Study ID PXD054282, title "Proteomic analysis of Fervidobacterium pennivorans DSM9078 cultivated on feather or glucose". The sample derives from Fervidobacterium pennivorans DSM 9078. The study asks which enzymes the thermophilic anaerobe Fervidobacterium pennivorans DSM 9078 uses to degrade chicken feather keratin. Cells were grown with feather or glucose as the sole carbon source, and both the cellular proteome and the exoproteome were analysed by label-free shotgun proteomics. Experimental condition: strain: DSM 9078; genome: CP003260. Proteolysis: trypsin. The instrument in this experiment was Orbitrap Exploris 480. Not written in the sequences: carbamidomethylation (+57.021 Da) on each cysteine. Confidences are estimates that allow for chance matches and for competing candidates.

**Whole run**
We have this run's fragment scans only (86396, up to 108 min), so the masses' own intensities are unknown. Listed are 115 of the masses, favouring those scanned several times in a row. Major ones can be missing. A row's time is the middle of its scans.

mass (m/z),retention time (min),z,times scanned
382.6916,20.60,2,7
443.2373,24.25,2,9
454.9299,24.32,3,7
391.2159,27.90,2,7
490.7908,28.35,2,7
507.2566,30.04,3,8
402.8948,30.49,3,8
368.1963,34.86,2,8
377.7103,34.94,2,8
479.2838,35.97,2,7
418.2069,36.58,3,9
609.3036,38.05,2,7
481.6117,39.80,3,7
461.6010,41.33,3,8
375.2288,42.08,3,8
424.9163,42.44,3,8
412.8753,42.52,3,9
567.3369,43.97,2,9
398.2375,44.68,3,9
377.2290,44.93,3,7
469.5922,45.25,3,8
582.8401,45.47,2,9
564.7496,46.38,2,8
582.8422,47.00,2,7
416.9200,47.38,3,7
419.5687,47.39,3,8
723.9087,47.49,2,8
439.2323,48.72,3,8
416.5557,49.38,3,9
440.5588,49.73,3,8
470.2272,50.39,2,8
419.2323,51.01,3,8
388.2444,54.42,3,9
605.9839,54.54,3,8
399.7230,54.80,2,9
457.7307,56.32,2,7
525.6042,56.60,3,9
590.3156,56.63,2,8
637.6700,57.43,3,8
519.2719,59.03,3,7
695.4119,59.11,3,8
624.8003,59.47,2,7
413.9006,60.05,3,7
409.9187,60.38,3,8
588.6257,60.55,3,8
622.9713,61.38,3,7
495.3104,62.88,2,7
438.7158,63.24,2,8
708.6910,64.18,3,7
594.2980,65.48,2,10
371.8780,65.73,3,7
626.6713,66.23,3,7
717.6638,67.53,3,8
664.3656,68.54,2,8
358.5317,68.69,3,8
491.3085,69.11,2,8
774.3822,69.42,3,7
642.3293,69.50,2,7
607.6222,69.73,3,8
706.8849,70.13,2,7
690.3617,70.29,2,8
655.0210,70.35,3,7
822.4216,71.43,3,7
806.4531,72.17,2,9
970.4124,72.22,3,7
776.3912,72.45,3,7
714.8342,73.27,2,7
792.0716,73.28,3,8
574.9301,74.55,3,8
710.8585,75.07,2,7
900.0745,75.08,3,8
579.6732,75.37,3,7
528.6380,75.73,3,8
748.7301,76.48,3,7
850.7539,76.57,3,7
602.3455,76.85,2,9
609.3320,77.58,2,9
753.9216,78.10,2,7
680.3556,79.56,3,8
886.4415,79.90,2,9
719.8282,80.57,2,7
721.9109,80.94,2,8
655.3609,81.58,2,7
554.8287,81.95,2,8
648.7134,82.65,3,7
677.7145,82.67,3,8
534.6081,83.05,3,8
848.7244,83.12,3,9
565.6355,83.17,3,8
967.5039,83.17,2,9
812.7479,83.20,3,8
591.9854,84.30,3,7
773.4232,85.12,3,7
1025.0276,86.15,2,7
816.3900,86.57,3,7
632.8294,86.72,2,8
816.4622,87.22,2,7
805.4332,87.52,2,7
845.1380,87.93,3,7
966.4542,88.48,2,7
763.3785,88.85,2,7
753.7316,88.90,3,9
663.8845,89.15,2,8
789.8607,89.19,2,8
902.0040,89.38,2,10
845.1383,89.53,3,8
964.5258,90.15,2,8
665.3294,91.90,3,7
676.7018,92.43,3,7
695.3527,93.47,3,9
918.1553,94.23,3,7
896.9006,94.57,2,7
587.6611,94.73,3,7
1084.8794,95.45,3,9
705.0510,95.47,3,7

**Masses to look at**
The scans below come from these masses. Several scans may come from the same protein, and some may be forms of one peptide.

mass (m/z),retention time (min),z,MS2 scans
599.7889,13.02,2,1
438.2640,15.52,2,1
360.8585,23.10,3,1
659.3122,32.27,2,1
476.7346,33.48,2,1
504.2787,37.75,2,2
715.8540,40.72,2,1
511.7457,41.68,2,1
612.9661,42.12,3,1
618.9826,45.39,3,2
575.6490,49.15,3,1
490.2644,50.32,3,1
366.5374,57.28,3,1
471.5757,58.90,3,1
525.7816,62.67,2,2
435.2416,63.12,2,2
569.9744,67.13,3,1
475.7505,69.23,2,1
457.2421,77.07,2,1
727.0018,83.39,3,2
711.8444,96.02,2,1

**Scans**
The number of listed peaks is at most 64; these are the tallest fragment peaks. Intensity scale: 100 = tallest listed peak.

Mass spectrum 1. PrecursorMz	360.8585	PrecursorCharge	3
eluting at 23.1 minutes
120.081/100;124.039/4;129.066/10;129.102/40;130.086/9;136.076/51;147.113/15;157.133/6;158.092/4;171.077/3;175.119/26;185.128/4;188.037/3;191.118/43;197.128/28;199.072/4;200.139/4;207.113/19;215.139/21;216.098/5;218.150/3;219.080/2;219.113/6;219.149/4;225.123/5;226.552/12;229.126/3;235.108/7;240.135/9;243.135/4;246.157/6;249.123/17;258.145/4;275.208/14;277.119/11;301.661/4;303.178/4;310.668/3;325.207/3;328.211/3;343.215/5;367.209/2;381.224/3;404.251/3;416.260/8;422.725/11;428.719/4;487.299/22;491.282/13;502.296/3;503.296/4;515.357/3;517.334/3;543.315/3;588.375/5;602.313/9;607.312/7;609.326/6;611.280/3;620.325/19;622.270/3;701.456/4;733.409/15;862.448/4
Ions assigned: 120.08 = imm(F), 129.10 = y(1)-H2O, 130.09 = y(1)-NH3, 147.11 = y(1), 191.12 = a(2), 219.11 = b(2), 275.21 = y(2), 301.66 = y(5)-H2O^2, 310.67 = y(5)^2, 367.21 = y(6)^2, 404.25 = y(3), 422.73 = y(7)-H2O^2, 491.28 = y(4), 602.31 = y(5)-H2O, 620.33 = y(5), 733.41 = y(6), 862.45 = y(7)
First choice: AFEIESEKK, 99%
Source protein: Diguanylate cyclase (GGDEF) domain-containing protein (Ferpe_0785, H9UBK9)

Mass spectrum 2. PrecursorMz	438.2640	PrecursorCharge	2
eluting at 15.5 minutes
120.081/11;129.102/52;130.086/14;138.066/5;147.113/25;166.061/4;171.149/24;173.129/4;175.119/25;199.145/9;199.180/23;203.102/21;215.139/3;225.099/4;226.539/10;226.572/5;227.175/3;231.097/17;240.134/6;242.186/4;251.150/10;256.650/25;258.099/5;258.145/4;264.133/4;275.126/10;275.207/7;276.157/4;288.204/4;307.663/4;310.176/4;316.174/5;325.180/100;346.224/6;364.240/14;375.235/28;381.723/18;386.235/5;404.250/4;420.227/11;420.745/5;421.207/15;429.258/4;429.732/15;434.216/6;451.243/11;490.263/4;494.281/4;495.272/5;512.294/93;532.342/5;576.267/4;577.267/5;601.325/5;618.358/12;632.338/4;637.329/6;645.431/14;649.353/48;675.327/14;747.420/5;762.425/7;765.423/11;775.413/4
Ions assigned: 175.12 = y(1), 199.18 = a(2), 225.10 = internal-HS, 227.18 = b(2), 251.15 = b(4)^2, 256.65 = y(4)^2, 275.13 = internal-HH, 288.20 = y(2), 316.17 = y(5)-H2O^2, 325.18 = y(5)^2, 346.22 = b(3)-H2O, 375.24 = y(3), 381.72 = y(6)^2, 429.26 = parent-H2O^2, 494.28 = y(4)-H2O, 495.27 = y(4)-NH3, 512.29 = y(4), 649.35 = y(5)
First choice: LLHHSLR, 99%
Source protein: Diguanylate cyclase (GGDEF) domain-containing protein (Ferpe_0785, H9UBK9)

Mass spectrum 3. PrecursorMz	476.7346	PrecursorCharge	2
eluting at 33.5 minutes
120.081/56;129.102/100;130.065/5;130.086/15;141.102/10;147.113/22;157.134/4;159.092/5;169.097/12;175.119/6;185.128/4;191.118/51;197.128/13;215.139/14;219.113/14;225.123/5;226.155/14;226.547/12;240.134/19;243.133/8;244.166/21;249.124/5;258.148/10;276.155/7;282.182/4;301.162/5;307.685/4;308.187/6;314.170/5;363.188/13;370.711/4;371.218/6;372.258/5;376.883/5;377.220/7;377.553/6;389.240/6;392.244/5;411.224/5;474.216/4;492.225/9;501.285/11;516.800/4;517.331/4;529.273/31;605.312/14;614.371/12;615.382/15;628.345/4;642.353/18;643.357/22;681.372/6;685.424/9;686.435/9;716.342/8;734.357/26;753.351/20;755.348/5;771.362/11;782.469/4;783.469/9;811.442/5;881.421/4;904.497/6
Relative to scan 1, the neutral mass is about 128.10 Da lighter. The peaks in common include scan 1's b(2) and y(1). Moved by the same mass: scan 1's y(3) to 276.16 (y(2) here), y(4) to 363.19 (y(3) here), y(5) to 492.23 (y(4) here), y(6) to 605.31 (y(5) here), y(7) to 734.36 (y(6) here).
Ions assigned: 120.08 = imm(F), 129.10 = y(1)-H2O, 130.09 = y(1)-NH3, 147.11 = y(1), 191.12 = a(2), 219.11 = b(2), 276.16 = y(2), 363.19 = y(3), 474.22 = y(4)-H2O, 492.23 = y(4), 605.31 = y(5), 716.34 = y(6)-H2O, 734.36 = y(6), 881.42 = y(7)
First choice: AFEIESEK, 99%
Source protein: Diguanylate cyclase (GGDEF) domain-containing protein (Ferpe_0785, H9UBK9)
Further peaks fit a co-eluting peptide: GSRVELPALEKPK, charge 3, m/z 475.28; its peaks: 244.17 = y(2), 301.16 = b(3), 372.26 = y(3), 529.27 = b(5), 642.35 = b(6), 685.42 = y(6)

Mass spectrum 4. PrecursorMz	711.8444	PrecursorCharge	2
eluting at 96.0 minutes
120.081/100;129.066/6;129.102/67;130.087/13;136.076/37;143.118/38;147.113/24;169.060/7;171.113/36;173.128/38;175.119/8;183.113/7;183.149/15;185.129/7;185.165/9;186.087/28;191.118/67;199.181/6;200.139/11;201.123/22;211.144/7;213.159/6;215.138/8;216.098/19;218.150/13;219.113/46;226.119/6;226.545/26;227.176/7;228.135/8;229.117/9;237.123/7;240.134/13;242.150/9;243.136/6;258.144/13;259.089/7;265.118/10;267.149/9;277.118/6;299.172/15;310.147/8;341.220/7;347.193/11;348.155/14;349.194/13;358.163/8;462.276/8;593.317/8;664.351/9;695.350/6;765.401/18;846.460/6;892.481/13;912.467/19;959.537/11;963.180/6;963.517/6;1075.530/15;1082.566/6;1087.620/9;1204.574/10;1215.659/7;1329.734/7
Ions assigned: 120.08 = imm(F), 129.10 = y(1)-H2O, 130.09 = y(1)-NH3, 136.08 = imm(Y), 147.11 = y(1), 191.12 = a(2), 200.14 = y(2)-H2O, 201.12 = y(2)-NH3, 218.15 = y(2), 219.11 = b(2), 277.12 = internal-FE, 348.16 = b(3), 349.19 = y(3), 462.28 = y(4), 593.32 = y(5), 664.35 = y(6), 765.40 = y(7), 912.47 = y(8), 1075.53 = y(9), 1204.57 = y(10)
First choice: AFEYFTAMIMAK, 99%
Source protein: Diguanylate cyclase (GGDEF) domain-containing protein (Ferpe_0785, H9UBK9)

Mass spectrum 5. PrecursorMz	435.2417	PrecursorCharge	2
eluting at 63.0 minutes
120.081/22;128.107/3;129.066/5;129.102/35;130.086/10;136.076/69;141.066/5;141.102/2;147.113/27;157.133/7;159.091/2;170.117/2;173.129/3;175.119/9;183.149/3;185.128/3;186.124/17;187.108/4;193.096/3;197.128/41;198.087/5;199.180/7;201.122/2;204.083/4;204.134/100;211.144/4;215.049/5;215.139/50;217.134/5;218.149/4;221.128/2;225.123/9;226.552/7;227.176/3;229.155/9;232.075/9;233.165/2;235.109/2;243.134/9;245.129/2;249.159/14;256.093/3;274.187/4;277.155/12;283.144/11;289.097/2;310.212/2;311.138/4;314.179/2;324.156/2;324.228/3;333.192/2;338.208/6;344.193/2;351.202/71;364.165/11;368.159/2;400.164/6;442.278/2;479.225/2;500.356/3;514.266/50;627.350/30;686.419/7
Ions assigned: 120.08 = imm(F), 129.10 = y(1)-H2O, 130.09 = y(1)-NH3, 136.08 = imm(Y), 147.11 = y(1), 186.12 = y(2)-H2O, 187.11 = y(2)-NH3, 199.18 = internal-LL-CO, 204.13 = y(2), 215.14 = a(2), 225.12 = b(2)-H2O, 227.18 = internal-LL, 243.13 = b(2), 249.16 = internal-LY-CO, 277.16 = internal-LY, 283.14 = internal-YF-CO, 311.14 = internal-YF, 314.18 = y(5)^2, 333.19 = y(3)-H2O, 338.21 = b(3)-H2O, 351.20 = y(3), 368.16 = internal-YFG, 514.27 = y(4), 627.35 = y(5)
First choice: ELLYFGK, 98%
Source protein: Diguanylate cyclase (GGDEF) domain-containing protein (Ferpe_0785, H9UBK9)

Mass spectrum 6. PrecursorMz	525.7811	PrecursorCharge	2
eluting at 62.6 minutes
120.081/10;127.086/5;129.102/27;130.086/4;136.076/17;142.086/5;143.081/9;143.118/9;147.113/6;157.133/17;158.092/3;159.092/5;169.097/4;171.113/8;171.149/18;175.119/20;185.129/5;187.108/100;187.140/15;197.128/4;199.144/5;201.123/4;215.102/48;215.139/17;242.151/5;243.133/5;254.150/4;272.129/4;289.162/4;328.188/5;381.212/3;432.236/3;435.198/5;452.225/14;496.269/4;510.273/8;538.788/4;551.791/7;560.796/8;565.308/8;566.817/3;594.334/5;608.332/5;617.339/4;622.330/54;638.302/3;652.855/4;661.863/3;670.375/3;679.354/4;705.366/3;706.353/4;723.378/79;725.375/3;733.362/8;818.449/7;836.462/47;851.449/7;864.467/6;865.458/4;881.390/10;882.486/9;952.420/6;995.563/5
Ions assigned: 136.08 = imm(Y), 143.12 = internal-GL-CO, 158.09 = y(1)-NH3, 171.11 = internal-GL, 175.12 = y(1), 187.11 = a(2), 197.13 = internal-LT-H2O, 215.10 = b(2), 215.14 = internal-LT, 289.16 = y(2), 328.19 = b(3), 435.20 = y(3)-NH3, 452.23 = y(3), 565.31 = y(4), 622.33 = y(5), 705.37 = y(6)-H2O, 706.35 = y(6)-NH3, 723.38 = y(6), 818.45 = y(7)-H2O, 836.46 = y(7)
First choice: DVLTGLYNR, 99%
Source protein: Diguanylate cyclase (GGDEF) domain-containing protein (Ferpe_0785, H9UBK9)

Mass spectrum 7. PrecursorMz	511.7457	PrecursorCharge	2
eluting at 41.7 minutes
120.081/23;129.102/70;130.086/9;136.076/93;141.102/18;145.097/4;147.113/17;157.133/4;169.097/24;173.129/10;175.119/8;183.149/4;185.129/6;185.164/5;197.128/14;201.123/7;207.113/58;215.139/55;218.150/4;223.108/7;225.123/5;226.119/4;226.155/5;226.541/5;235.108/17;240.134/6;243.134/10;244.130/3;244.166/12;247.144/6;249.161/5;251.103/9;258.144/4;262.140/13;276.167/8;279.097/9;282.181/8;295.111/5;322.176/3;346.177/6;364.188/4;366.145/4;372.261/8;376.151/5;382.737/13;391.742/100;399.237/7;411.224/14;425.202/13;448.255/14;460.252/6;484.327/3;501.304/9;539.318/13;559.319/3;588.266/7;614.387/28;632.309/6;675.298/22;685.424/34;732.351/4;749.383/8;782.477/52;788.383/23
Ions assigned: 129.10 = y(1)-H2O, 130.09 = y(1)-NH3, 136.08 = imm(Y), 147.11 = y(1), 207.11 = a(2), 235.11 = b(2), 244.13 = y(2)-H2O, 262.14 = y(2), 346.18 = internal-YLS-H2O, 364.19 = internal-YLS, 425.20 = y(3), 588.27 = y(4), 675.30 = y(5), 788.38 = y(6)
First choice: AYLSYYDK, 99%
Source protein: Diguanylate cyclase (GGDEF) domain-containing protein (Ferpe_0785, H9UBK9)

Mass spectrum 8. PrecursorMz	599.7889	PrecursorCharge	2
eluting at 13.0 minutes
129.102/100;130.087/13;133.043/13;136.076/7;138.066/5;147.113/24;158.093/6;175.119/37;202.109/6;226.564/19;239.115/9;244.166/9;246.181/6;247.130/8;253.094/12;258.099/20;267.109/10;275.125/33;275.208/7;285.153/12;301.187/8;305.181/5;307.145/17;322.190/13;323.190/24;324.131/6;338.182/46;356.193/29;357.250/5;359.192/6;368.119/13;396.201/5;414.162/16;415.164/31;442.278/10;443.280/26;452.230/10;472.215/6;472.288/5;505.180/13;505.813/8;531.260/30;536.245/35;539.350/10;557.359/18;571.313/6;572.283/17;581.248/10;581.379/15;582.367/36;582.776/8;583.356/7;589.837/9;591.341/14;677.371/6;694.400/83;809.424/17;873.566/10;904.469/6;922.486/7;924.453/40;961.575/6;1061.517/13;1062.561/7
Ions assigned: 158.09 = y(1)-NH3, 175.12 = y(1), 247.13 = a(2), 275.13 = b(2), 322.19 = internal-AIH, 368.12 = internal-HDD, 396.20 = y(3)-NH3, 505.18 = b(4), 531.26 = y(9)^2, 677.37 = y(6)-NH3, 694.40 = y(6), 809.42 = y(7), 924.45 = y(8), 1061.52 = y(9)
First choice: HHDDPAIHTR, 99%
Source protein: Diguanylate cyclase (GGDEF) domain-containing protein (Ferpe_0785, H9UBK9)

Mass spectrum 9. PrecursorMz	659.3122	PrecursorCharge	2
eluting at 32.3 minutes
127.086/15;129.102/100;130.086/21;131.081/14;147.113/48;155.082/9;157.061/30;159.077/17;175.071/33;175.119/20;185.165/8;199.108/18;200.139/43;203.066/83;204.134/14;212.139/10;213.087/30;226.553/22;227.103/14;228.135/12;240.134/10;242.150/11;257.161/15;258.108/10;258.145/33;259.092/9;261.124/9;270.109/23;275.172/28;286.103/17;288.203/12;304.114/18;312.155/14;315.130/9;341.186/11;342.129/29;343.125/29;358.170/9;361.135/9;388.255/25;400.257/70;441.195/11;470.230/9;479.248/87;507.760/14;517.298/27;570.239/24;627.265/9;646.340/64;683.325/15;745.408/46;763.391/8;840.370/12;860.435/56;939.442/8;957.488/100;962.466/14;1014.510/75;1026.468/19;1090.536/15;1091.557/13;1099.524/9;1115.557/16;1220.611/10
Ions assigned: 127.09 = internal-GP-CO, 129.10 = y(1)-H2O, 130.09 = y(1)-NH3, 131.08 = internal-TG-CO, 147.11 = y(1), 155.08 = internal-GP, 159.08 = internal-TG, 175.07 = a(2), 203.07 = b(2), 213.09 = internal-PD, 242.15 = internal-IQ, 257.16 = y(2)-H2O, 258.15 = y(2)-NH3, 259.09 = internal-EE, 270.11 = internal-GPD, 275.17 = y(2), 286.10 = b(3)-H2O, 304.11 = b(3), 312.16 = internal-PDV, 343.13 = b(4)-H2O, 361.14 = b(4), 388.26 = y(3), 441.20 = internal-PDVE, 479.25 = y(8)^2, 507.76 = y(9)^2, 517.30 = y(4), 570.24 = internal-PDVEE, 646.34 = y(5), 683.33 = internal-PDVEEI, 745.41 = y(6), 860.44 = y(7), 957.49 = y(8), 1014.51 = y(9), 1115.56 = y(10)
First choice: SDTGPDVEEIQK, 99%
Source protein: Diguanylate cyclase (GGDEF) domain-containing protein (Ferpe_0785, H9UBK9)

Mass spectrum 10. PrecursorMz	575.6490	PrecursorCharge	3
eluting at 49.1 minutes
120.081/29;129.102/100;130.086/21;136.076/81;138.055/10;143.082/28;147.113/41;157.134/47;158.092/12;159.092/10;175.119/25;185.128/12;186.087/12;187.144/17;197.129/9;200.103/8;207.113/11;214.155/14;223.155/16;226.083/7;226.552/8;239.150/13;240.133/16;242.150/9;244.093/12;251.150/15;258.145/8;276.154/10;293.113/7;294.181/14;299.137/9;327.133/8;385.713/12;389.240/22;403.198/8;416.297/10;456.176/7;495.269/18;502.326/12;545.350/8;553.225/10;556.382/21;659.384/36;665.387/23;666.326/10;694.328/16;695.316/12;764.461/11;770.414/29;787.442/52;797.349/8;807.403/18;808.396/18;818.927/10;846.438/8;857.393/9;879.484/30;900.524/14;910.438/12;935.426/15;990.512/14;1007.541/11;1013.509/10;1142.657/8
Ions assigned: 120.08 = b(2)-H2O^2, 136.08 = imm(Y), 158.09 = y(1)-NH3, 175.12 = y(1), 239.15 = b(2)-H2O, 240.13 = b(2)-NH3, 385.71 = y(6)-NH3^2, 403.20 = b(3)-NH3, 416.30 = y(3), 456.18 = internal-YYE, 659.38 = y(5), 694.33 = b(5)-H2O, 770.41 = y(6)-NH3, 787.44 = y(6), 807.40 = b(6)-H2O, 808.40 = b(6)-NH3, 900.52 = y(7), 1142.66 = y(9)
First choice: QKYYELIQNEIKR, 99%
Source protein: Diguanylate cyclase (GGDEF) domain-containing protein (Ferpe_0785, H9UBK9)

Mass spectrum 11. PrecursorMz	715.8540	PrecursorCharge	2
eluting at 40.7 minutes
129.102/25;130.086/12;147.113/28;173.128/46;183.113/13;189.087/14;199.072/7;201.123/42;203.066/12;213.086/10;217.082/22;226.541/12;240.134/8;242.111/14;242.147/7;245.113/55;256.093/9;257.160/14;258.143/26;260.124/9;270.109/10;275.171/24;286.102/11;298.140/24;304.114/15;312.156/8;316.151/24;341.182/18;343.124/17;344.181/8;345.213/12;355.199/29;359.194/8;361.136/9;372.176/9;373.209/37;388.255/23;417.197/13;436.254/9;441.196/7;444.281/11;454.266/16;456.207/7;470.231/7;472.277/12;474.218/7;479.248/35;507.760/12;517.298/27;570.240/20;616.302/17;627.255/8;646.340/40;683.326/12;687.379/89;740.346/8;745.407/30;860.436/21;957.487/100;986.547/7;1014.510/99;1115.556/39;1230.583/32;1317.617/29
Against scan 9, the neutral mass is about 113.08 Da heavier. Shared peaks include scan 9's y(5), y(6), y(7), y(8), y(8)^2, y(9), y(9)^2 and y(10). Moved by the same mass: that scan's b(2) to 316.15 (b(3) here), b(3) to 417.20 (b(4) here), b(4) to 474.22 (b(5) here).
Ions assigned: 129.10 = y(1)-H2O, 130.09 = y(1)-NH3, 147.11 = y(1), 173.13 = a(2), 183.11 = b(2)-H2O, 189.09 = internal-DT-CO, 199.07 = internal-DT-H2O, 201.12 = b(2), 203.07 = internal-SD, 213.09 = internal-PD, 217.08 = internal-DT, 257.16 = y(2)-H2O, 258.14 = y(2)-NH3, 270.11 = internal-GPD, 275.17 = y(2), 286.10 = internal-SDT-H2O, 298.14 = b(3)-H2O, 304.11 = internal-SDT, 312.16 = internal-PDV, 316.15 = b(3), 361.14 = internal-SDTG, 372.18 = internal-EEI, 373.21 = y(6)^2, 388.26 = y(3), 417.20 = b(4), 441.20 = internal-PDVE, 456.21 = b(5)-H2O, 474.22 = b(5), 479.25 = y(8)^2, 507.76 = y(9)^2, 517.30 = y(4), 570.24 = internal-PDVEE, 646.34 = y(5), 683.33 = internal-PDVEEI, 745.41 = y(6), 860.44 = y(7), 957.49 = y(8), 1014.51 = y(9), 1115.56 = y(10), 1230.58 = y(11), 1317.62 = y(12)
First choice: LSDTGPDVEEIQK, 99%
Source protein: Diguanylate cyclase (GGDEF) domain-containing protein (Ferpe_0785, H9UBK9)

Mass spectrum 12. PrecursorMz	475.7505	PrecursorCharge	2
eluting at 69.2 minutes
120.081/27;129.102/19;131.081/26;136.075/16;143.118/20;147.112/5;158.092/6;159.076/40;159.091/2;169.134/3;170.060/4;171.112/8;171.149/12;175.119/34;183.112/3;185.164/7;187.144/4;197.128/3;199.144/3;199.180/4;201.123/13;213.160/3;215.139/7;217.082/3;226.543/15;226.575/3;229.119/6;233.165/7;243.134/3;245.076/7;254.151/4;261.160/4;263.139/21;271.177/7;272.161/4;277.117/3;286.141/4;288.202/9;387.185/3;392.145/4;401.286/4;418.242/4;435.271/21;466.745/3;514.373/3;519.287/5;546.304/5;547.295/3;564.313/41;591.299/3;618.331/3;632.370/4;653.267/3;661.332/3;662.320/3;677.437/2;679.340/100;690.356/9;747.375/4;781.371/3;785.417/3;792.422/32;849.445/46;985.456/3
Ions assigned: 120.08 = imm(F), 131.08 = a(2), 143.12 = internal-GL-CO, 158.09 = y(1)-NH3, 159.08 = b(2), 171.11 = internal-GL, 175.12 = y(1), 201.12 = internal-LD-CO, 217.08 = internal-DE-CO, 229.12 = internal-LD, 233.17 = internal-FL-CO, 245.08 = internal-DE, 254.15 = b(3)-H2O, 261.16 = internal-FL, 271.18 = y(2)-NH3, 272.16 = b(3), 277.12 = internal-EF, 286.14 = internal-GLD, 288.20 = y(2), 387.19 = b(4), 392.15 = internal-DEF, 418.24 = y(3)-NH3, 435.27 = y(3), 466.75 = parent-H2O^2, 546.30 = y(4)-H2O, 564.31 = y(4), 661.33 = y(5)-H2O, 662.32 = y(5)-NH3, 679.34 = y(5), 792.42 = y(6), 849.45 = y(7)
First choice: TGLDEFLR, 99%
Source protein: Diguanylate cyclase (GGDEF) domain-containing protein (Ferpe_0785, H9UBK9)
Further peaks fit a co-eluting peptide: NRVTFEYILIR, charge 3, m/z 475.27; its peaks: 401.29 = y(3), 514.37 = y(4), 618.33 = b(5), 677.44 = y(5), 747.38 = b(6)

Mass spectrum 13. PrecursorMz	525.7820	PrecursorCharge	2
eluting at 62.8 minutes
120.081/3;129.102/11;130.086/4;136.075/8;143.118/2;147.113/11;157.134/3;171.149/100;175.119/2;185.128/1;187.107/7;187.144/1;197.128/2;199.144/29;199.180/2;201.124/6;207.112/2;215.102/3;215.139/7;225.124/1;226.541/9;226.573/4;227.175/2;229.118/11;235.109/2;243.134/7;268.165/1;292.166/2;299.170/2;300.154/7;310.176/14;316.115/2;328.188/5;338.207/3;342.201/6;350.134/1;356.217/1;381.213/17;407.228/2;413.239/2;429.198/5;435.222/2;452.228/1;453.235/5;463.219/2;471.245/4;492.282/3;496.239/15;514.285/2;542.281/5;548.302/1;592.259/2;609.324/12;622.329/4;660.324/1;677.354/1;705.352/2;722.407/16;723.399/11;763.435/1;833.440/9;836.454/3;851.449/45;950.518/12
Same precursor as scan 6 and at about the same time. Recurring here: scan 6's b(2), b(3), y(1), y(3), y(5) and y(7).
Ions assigned: 136.08 = imm(Y), 175.12 = y(1), 187.11 = a(2), 215.10 = b(2), 310.18 = b(3)-H2O, 328.19 = b(3), 452.23 = y(3), 622.33 = y(5), 836.45 = y(7)
First choice: DVLTGLYNR, 90%
Source protein: Diguanylate cyclase (GGDEF) domain-containing protein (Ferpe_0785, H9UBK9)
Further peaks fit a co-eluting peptide: VVELLDAYK, charge 2, m/z 525.30; its peaks: 147.11 = y(1), 199.14 = b(2), 381.21 = y(3), 496.24 = y(4), 609.32 = y(5), 722.41 = y(6), 851.45 = y(7), 950.52 = y(8)

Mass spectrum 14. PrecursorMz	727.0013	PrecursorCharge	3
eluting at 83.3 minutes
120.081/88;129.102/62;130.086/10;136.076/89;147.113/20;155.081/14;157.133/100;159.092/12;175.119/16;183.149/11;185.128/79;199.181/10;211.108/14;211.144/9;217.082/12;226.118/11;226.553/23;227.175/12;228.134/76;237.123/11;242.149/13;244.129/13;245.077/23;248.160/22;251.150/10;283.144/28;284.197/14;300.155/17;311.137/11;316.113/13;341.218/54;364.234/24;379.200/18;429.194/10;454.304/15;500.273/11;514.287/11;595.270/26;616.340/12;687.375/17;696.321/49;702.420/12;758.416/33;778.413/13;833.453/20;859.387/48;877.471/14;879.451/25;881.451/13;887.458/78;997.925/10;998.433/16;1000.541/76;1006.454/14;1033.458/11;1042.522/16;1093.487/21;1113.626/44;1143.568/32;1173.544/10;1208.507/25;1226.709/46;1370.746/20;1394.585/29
Ions assigned: 120.08 = imm(F), 129.10 = y(1)-H2O, 130.09 = y(1)-NH3, 136.08 = imm(Y), 147.11 = y(1), 157.13 = a(2), 159.09 = imm(W), 185.13 = b(2), 217.08 = internal-SE, 244.13 = internal-DK, 245.08 = internal-DE, 248.16 = y(2), 283.14 = internal-FY-CO, 300.16 = b(3), 311.14 = internal-FY, 316.11 = internal-ADE, 379.20 = y(3), 429.19 = b(4), 595.27 = y(5), 696.32 = y(6), 859.39 = y(7), 997.93 = y(16)^2, 998.43 = y(16)^2 isotope, 1006.45 = y(8), 1033.46 = y(17)^2, 1093.49 = y(9), 1173.54 = b(10), 1208.51 = y(10), 1394.59 = y(11)
First choice: LADELDKWDSFYTSEMTK, 99%
Source protein: Diguanylate cyclase (GGDEF) domain-containing protein (Ferpe_0785, H9UBK9)
Further peaks fit a co-eluting peptide: VQLLIEAAVENVR, charge 2, m/z 727.42; its peaks: 175.12 = y(1), 228.13 = b(2), 341.22 = b(3), 454.30 = b(4), 616.34 = y(5), 687.38 = y(6), 758.42 = y(7), 887.46 = y(8), 1000.54 = y(9), 1113.63 = y(10), 1226.71 = y(11)

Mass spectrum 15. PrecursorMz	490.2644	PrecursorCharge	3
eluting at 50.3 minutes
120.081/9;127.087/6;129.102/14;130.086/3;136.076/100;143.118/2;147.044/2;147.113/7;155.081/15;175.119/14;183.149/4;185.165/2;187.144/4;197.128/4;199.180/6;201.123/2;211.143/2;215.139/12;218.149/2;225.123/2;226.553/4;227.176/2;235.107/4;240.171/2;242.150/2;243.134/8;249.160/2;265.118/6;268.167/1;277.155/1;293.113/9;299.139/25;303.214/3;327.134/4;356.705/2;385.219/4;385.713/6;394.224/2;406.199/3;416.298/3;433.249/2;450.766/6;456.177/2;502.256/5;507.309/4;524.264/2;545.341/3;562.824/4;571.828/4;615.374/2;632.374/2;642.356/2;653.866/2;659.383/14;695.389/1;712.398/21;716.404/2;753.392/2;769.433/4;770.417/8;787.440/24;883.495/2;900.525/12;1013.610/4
Against scan 10, the neutral mass is about 256.15 Da lighter. Shared peaks include scan 10's y(1), y(3), y(5), y(6) and y(7).
Ions assigned: 136.08 = imm(Y), 175.12 = y(1), 199.18 = internal-LI-CO, 215.14 = internal-EL-CO, 225.12 = internal-EL-H2O, 227.18 = internal-LI, 242.15 = internal-IQ, 243.13 = internal-EL, 265.12 = internal-YE-CO, 293.11 = internal-YE, 299.14 = a(2), 303.21 = y(2), 327.13 = b(2), 385.22 = y(6)-H2O^2, 385.71 = y(6)-NH3^2, 394.22 = y(6)^2, 406.20 = internal-YEL, 416.30 = y(3), 450.77 = y(7)^2, 456.18 = b(3), 507.31 = y(8)^2, 545.34 = y(4), 562.82 = y(9)-H2O^2, 571.83 = y(9)^2, 642.36 = y(5)-NH3, 659.38 = y(5), 769.43 = y(6)-H2O, 770.42 = y(6)-NH3, 787.44 = y(6), 883.50 = y(7)-NH3, 900.53 = y(7), 1013.61 = y(8)
First choice: YYELIQNEIKR, 99%
Source protein: Diguanylate cyclase (GGDEF) domain-containing protein (Ferpe_0785, H9UBK9)

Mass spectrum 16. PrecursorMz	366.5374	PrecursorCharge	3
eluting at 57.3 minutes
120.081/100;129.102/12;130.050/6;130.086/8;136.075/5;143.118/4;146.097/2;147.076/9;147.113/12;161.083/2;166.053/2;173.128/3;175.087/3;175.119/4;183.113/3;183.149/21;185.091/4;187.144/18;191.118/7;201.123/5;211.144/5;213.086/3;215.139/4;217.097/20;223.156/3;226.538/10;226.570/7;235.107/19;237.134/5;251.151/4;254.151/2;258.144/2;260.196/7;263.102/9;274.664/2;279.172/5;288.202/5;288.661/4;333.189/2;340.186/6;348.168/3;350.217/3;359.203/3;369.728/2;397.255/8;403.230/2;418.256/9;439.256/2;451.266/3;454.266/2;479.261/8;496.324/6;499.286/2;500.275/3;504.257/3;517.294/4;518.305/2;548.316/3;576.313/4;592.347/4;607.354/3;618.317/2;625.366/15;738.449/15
Ions assigned: 120.08 = imm(F), 129.10 = y(1)-H2O, 130.09 = y(1)-NH3, 147.11 = y(1), 183.15 = internal-PL-CO, 185.09 = internal-DP-CO, 211.14 = internal-PL, 213.09 = internal-DP, 223.16 = internal-HI-CO, 235.11 = a(2), 237.13 = internal-VH, 251.15 = internal-HI, 260.20 = y(2), 263.10 = b(2), 279.17 = y(7)^3, 340.19 = internal-PLE, 350.22 = internal-VHI, 369.73 = y(6)^2, 397.26 = y(3), 418.26 = y(7)^2, 439.26 = internal-PLEV, 479.26 = internal-LEVH, 496.32 = y(4), 576.31 = internal-PLEVH, 607.35 = y(5)-H2O, 625.37 = y(5), 738.45 = y(6)
First choice: FDPLEVHIK, 99%
Source protein: Diguanylate cyclase (GGDEF) domain-containing protein (Ferpe_0785, H9UBK9)

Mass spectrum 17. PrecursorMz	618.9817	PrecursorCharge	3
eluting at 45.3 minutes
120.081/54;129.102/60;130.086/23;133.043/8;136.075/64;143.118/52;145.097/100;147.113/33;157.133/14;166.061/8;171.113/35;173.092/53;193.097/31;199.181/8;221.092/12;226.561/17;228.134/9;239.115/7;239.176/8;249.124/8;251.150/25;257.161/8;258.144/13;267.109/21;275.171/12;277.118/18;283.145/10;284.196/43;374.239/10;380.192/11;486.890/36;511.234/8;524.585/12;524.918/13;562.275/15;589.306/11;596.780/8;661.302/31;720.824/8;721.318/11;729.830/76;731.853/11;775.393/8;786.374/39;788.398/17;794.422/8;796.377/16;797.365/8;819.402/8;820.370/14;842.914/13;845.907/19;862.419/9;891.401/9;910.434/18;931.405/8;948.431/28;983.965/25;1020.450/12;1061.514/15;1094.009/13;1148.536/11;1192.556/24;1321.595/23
Ions assigned: 129.10 = y(1)-H2O, 130.09 = y(1)-NH3, 133.04 = imm(C(cam)), 143.12 = a(2), 147.11 = y(1), 171.11 = b(2), 284.20 = b(3), 380.19 = internal-LHE, 511.23 = internal-LHEM, 524.59 = y(13)^3, 524.92 = y(13)^3 isotope, 596.78 = y(10)^2, 661.30 = y(11)^2, 720.82 = y(12)-H2O^2, 721.32 = y(12)-NH3^2, 729.83 = y(12)^2, 786.37 = y(13)^2, 788.40 = y(7), 794.42 = b(7), 819.40 = b(14)^2, 842.91 = y(14)^2, 845.91 = b(15)-H2O^2, 931.41 = y(8)-NH3, 948.43 = y(8), 1061.51 = y(9), 1192.56 = y(10), 1321.60 = y(11)
First choice: GLILHEMLCGNRENAK, 99%
Source protein: Diguanylate cyclase (GGDEF) domain-containing protein (Ferpe_0785, H9UBK9)

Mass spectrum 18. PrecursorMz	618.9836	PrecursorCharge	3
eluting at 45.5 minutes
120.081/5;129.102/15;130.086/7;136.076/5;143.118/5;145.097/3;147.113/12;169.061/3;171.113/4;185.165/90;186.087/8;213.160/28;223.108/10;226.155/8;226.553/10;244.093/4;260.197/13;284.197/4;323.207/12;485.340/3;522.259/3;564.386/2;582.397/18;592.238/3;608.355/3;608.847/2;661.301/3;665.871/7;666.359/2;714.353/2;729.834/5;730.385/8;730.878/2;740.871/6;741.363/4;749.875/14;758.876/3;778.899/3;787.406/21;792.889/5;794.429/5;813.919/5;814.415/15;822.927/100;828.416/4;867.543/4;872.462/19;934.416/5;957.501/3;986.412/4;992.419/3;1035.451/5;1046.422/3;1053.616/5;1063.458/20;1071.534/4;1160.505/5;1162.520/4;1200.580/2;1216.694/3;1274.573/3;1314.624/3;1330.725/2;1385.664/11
The same precursor as scan 17 and at about the same time. The peaks in common include that scan's b(2), b(3), b(7), y(1), y(11)^2 and y(12)^2.
Ions assigned: 129.10 = y(1)-H2O, 130.09 = y(1)-NH3, 143.12 = a(2), 147.11 = y(1), 171.11 = b(2), 284.20 = b(3), 522.26 = y(9)-H2O^2, 661.30 = y(11)^2, 714.35 = y(6)-NH3, 729.83 = y(12)^2, 794.43 = b(7)
First choice: GLILHEMLCGNRENAK, 90%
Source protein: Diguanylate cyclase (GGDEF) domain-containing protein (Ferpe_0785, H9UBK9)

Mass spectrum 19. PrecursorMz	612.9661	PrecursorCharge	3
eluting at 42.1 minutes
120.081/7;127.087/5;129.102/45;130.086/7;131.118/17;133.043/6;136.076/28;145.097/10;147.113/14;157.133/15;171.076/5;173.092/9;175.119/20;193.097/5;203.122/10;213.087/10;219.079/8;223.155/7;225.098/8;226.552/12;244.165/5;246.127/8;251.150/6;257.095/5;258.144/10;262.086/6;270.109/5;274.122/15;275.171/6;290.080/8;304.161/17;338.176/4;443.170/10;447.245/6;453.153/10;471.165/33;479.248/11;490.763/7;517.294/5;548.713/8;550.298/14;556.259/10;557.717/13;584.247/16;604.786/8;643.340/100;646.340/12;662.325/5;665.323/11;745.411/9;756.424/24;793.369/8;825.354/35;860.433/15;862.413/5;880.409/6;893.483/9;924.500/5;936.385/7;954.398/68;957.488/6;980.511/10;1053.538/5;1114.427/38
Relative to scan 11, this peptide measures about 406.18 Da heavier. The peaks in common include that scan's y(1), y(2), y(4), y(5), y(6), y(7), y(8) and y(8)^2. Shifted by that mass: that scan's b(5) to 880.41 (b(8) here).
Ions assigned: 129.10 = y(1)-H2O, 130.09 = y(1)-NH3, 136.08 = imm(Y), 147.11 = y(1), 258.14 = y(2)-NH3, 275.17 = y(2), 304.16 = b(5)^2, 479.25 = y(8)^2, 517.29 = y(4), 646.34 = y(5), 745.41 = y(6), 860.43 = y(7), 880.41 = b(8), 957.49 = y(8)
First choice: YDKLSDTGPDVEEIQK, 99%
Source protein: Diguanylate cyclase (GGDEF) domain-containing protein (Ferpe_0785, H9UBK9)

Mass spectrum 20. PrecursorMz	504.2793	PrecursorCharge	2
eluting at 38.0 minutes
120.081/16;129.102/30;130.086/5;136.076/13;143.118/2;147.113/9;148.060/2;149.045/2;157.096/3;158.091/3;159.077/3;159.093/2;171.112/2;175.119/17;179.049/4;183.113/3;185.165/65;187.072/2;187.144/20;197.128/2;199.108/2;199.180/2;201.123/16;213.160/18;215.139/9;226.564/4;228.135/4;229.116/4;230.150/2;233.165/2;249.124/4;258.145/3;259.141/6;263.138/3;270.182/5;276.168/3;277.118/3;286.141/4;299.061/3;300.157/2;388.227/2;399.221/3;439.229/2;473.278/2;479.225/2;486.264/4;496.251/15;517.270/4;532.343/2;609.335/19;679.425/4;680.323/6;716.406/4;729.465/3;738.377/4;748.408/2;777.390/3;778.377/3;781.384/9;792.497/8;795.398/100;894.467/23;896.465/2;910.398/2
Ions assigned: 129.10 = internal-VG-CO, 136.08 = imm(Y), 143.12 = internal-IG-CO, 157.10 = internal-VG, 158.09 = y(1)-NH3, 159.08 = internal-GE-CO, 171.11 = internal-IG, 175.12 = y(1), 185.17 = a(2), 187.07 = internal-GE, 213.16 = b(2), 259.14 = y(2)-NH3, 270.18 = b(3), 276.17 = y(2), 286.14 = internal-VGE, 300.16 = internal-GEI, 399.22 = b(4), 439.23 = y(3), 479.23 = y(4)-NH3, 496.25 = y(4), 609.34 = y(5), 738.38 = y(6), 777.39 = y(7)-H2O, 778.38 = y(7)-NH3, 795.40 = y(7), 894.47 = y(8)
First choice: IVGEIGYTR, 99%
Source protein: Diguanylate cyclase (GGDEF) domain-containing protein (Ferpe_0785, H9UBK9)

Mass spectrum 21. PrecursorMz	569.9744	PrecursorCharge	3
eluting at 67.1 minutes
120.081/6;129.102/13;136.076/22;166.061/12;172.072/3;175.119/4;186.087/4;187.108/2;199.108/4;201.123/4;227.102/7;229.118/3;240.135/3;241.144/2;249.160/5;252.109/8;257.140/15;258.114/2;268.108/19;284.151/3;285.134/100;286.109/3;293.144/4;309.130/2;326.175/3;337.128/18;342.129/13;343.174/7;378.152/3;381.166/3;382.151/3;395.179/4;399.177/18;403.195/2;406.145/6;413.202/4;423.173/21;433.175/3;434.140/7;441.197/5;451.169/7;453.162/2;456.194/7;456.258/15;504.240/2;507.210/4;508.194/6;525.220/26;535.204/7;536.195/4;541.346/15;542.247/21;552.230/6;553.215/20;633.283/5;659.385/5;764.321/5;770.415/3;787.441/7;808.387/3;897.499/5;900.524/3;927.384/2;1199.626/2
Compared with scan 10, this peptide measures about 17.02 Da lighter. Recurring here: scan 10's y(1), y(5), y(6) and y(7).
Ions assigned: 136.08 = imm(Y), 175.12 = y(1), 240.14 = b(2), 403.20 = b(3), 659.39 = y(5), 770.42 = y(6)-NH3, 787.44 = y(6), 808.39 = b(6), 900.52 = y(7)
First choice: [-17.0265]-QKYYELIQNEIKR, 90%
Source protein: Diguanylate cyclase (GGDEF) domain-containing protein (Ferpe_0785, H9UBK9)

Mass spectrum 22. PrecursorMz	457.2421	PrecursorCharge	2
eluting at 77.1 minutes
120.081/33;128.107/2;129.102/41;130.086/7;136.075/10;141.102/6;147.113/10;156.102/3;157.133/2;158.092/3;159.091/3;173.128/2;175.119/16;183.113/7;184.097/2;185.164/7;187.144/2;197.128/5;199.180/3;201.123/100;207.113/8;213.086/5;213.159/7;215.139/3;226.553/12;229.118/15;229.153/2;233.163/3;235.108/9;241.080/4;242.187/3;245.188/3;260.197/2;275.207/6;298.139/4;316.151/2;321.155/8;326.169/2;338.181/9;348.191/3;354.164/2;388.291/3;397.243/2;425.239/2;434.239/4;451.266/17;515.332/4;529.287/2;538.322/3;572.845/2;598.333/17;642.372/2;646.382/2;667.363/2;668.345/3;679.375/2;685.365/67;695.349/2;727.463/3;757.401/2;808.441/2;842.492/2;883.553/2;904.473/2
Ions assigned: 120.08 = imm(F), 136.08 = imm(Y), 158.09 = y(1)-NH3, 175.12 = y(1), 201.12 = a(2), 207.11 = internal-SF-CO, 229.12 = b(2), 235.11 = internal-SF, 298.14 = b(3)-H2O, 316.15 = b(3), 321.16 = y(2)-NH3, 338.18 = y(2), 348.19 = internal-LSF, 434.24 = y(3)-NH3, 451.27 = y(3), 598.33 = y(4), 668.35 = y(5)-NH3, 685.37 = y(5)
First choice: DLSFLYR, 99%
Source protein: Diguanylate cyclase (GGDEF) domain-containing protein (Ferpe_0785, H9UBK9)

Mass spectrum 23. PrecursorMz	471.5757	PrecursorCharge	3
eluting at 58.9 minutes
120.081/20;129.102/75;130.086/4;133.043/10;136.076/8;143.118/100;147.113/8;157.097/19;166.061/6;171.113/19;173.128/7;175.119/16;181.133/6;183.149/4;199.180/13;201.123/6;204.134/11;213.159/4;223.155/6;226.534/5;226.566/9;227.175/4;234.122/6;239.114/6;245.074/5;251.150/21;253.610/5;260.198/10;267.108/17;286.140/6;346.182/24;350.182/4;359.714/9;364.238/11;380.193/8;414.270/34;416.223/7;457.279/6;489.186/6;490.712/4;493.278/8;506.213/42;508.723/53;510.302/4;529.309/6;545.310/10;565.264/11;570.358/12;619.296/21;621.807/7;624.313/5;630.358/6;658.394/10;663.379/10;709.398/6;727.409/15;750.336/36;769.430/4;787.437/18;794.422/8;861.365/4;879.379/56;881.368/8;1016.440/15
Against scan 17, the neutral mass is about 442.22 Da lighter. Recurring here: scan 17's b(2) and b(7). Moved by the same mass: scan 17's y(7) to 346.18 (y(3) here), y(8) to 506.21 (y(4) here), y(9) to 619.30 (y(5) here), y(10) to 750.34 (y(6) here), y(11) to 879.38 (y(7) here).
Ions assigned: 133.04 = imm(C(cam)), 143.12 = a(2), 171.11 = b(2), 175.12 = y(1), 199.18 = internal-LI-CO, 223.16 = internal-LH-CO, 227.18 = internal-LI, 239.11 = internal-HE-CO, 251.15 = internal-LH, 253.61 = y(4)^2, 267.11 = internal-HE, 346.18 = y(3), 380.19 = internal-LHE, 489.19 = y(4)-NH3, 493.28 = internal-ILHE, 506.21 = y(4), 508.72 = y(8)^2, 565.26 = y(9)^2, 619.30 = y(5), 621.81 = y(10)^2, 663.38 = b(6), 750.34 = y(6), 794.42 = b(7), 861.37 = y(7)-H2O, 879.38 = y(7), 1016.44 = y(8)
First choice: GLILHEMLCGNR, 99%
Source protein: Diguanylate cyclase (GGDEF) domain-containing protein (Ferpe_0785, H9UBK9)
Further peaks fit a co-eluting peptide: KGGTLILPTLSGPR, charge 3, m/z 470.62; its peaks: 416.22 = y(4), 457.28 = b(5), 529.31 = y(5), 570.36 = b(6), 630.36 = y(6), 727.41 = y(7)

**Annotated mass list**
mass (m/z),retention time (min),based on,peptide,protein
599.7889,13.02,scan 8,HHDDPAIHTR,Diguanylate cyclase (GGDEF) domain-containing protein (H9UBK9)
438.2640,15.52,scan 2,LLHHSLR,Diguanylate cyclase (GGDEF) domain-containing protein (H9UBK9)
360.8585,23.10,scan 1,AFEIESEKK,Diguanylate cyclase (GGDEF) domain-containing protein (H9UBK9)
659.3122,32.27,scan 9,SDTGPDVEEIQK,Diguanylate cyclase (GGDEF) domain-containing protein (H9UBK9)
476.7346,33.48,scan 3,AFEIESEK,Diguanylate cyclase (GGDEF) domain-containing protein (H9UBK9)
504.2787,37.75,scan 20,IVGEIGYTR,Diguanylate cyclase (GGDEF) domain-containing protein (H9UBK9)
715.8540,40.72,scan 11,LSDTGPDVEEIQK,Diguanylate cyclase (GGDEF) domain-containing protein (H9UBK9)
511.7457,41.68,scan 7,AYLSYYDK,Diguanylate cyclase (GGDEF) domain-containing protein (H9UBK9)
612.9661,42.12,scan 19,YDKLSDTGPDVEEIQK,Diguanylate cyclase (GGDEF) domain-containing protein (H9UBK9)
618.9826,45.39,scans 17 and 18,GLILHEMLCGNRENAK,Diguanylate cyclase (GGDEF) domain-containing protein (H9UBK9)
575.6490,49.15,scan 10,QKYYELIQNEIKR,Diguanylate cyclase (GGDEF) domain-containing protein (H9UBK9)
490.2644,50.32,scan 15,YYELIQNEIKR,Diguanylate cyclase (GGDEF) domain-containing protein (H9UBK9)
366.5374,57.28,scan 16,FDPLEVHIK,Diguanylate cyclase (GGDEF) domain-containing protein (H9UBK9)
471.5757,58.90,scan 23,GLILHEMLCGNR,Diguanylate cyclase (GGDEF) domain-containing protein (H9UBK9)
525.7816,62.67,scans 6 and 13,DVLTGLYNR,Diguanylate cyclase (GGDEF) domain-containing protein (H9UBK9)
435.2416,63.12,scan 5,ELLYFGK,Diguanylate cyclase (GGDEF) domain-containing protein (H9UBK9)
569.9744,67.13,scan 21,[-17.0265]-QKYYELIQNEIKR,Diguanylate cyclase (GGDEF) domain-containing protein (H9UBK9)
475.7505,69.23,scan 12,TGLDEFLR,Diguanylate cyclase (GGDEF) domain-containing protein (H9UBK9)
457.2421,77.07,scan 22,DLSFLYR,Diguanylate cyclase (GGDEF) domain-containing protein (H9UBK9)
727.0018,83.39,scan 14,LADELDKWDSFYTSEMTK,Diguanylate cyclase (GGDEF) domain-containing protein (H9UBK9)
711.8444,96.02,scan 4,AFEYFTAMIMAK,Diguanylate cyclase (GGDEF) domain-containing protein (H9UBK9)

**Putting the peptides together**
- Scans 1, 2, 3, 4, 5, 6, 7, 8, 9, 10, 11, 12, 13, 14, 15, 16, 17, 18, 19, 20, 21, 22 and 23: 20 peptides of Diguanylate cyclase (GGDEF) domain-containing protein (Ferpe_0785, H9UBK9). These scans cover residues 588-608, 686-694, 706-712, 735-741, 763-794, 800-821, 861-878, 889-901, 956-963, 1007-1015 and 1070-1078 of its 1226 residues.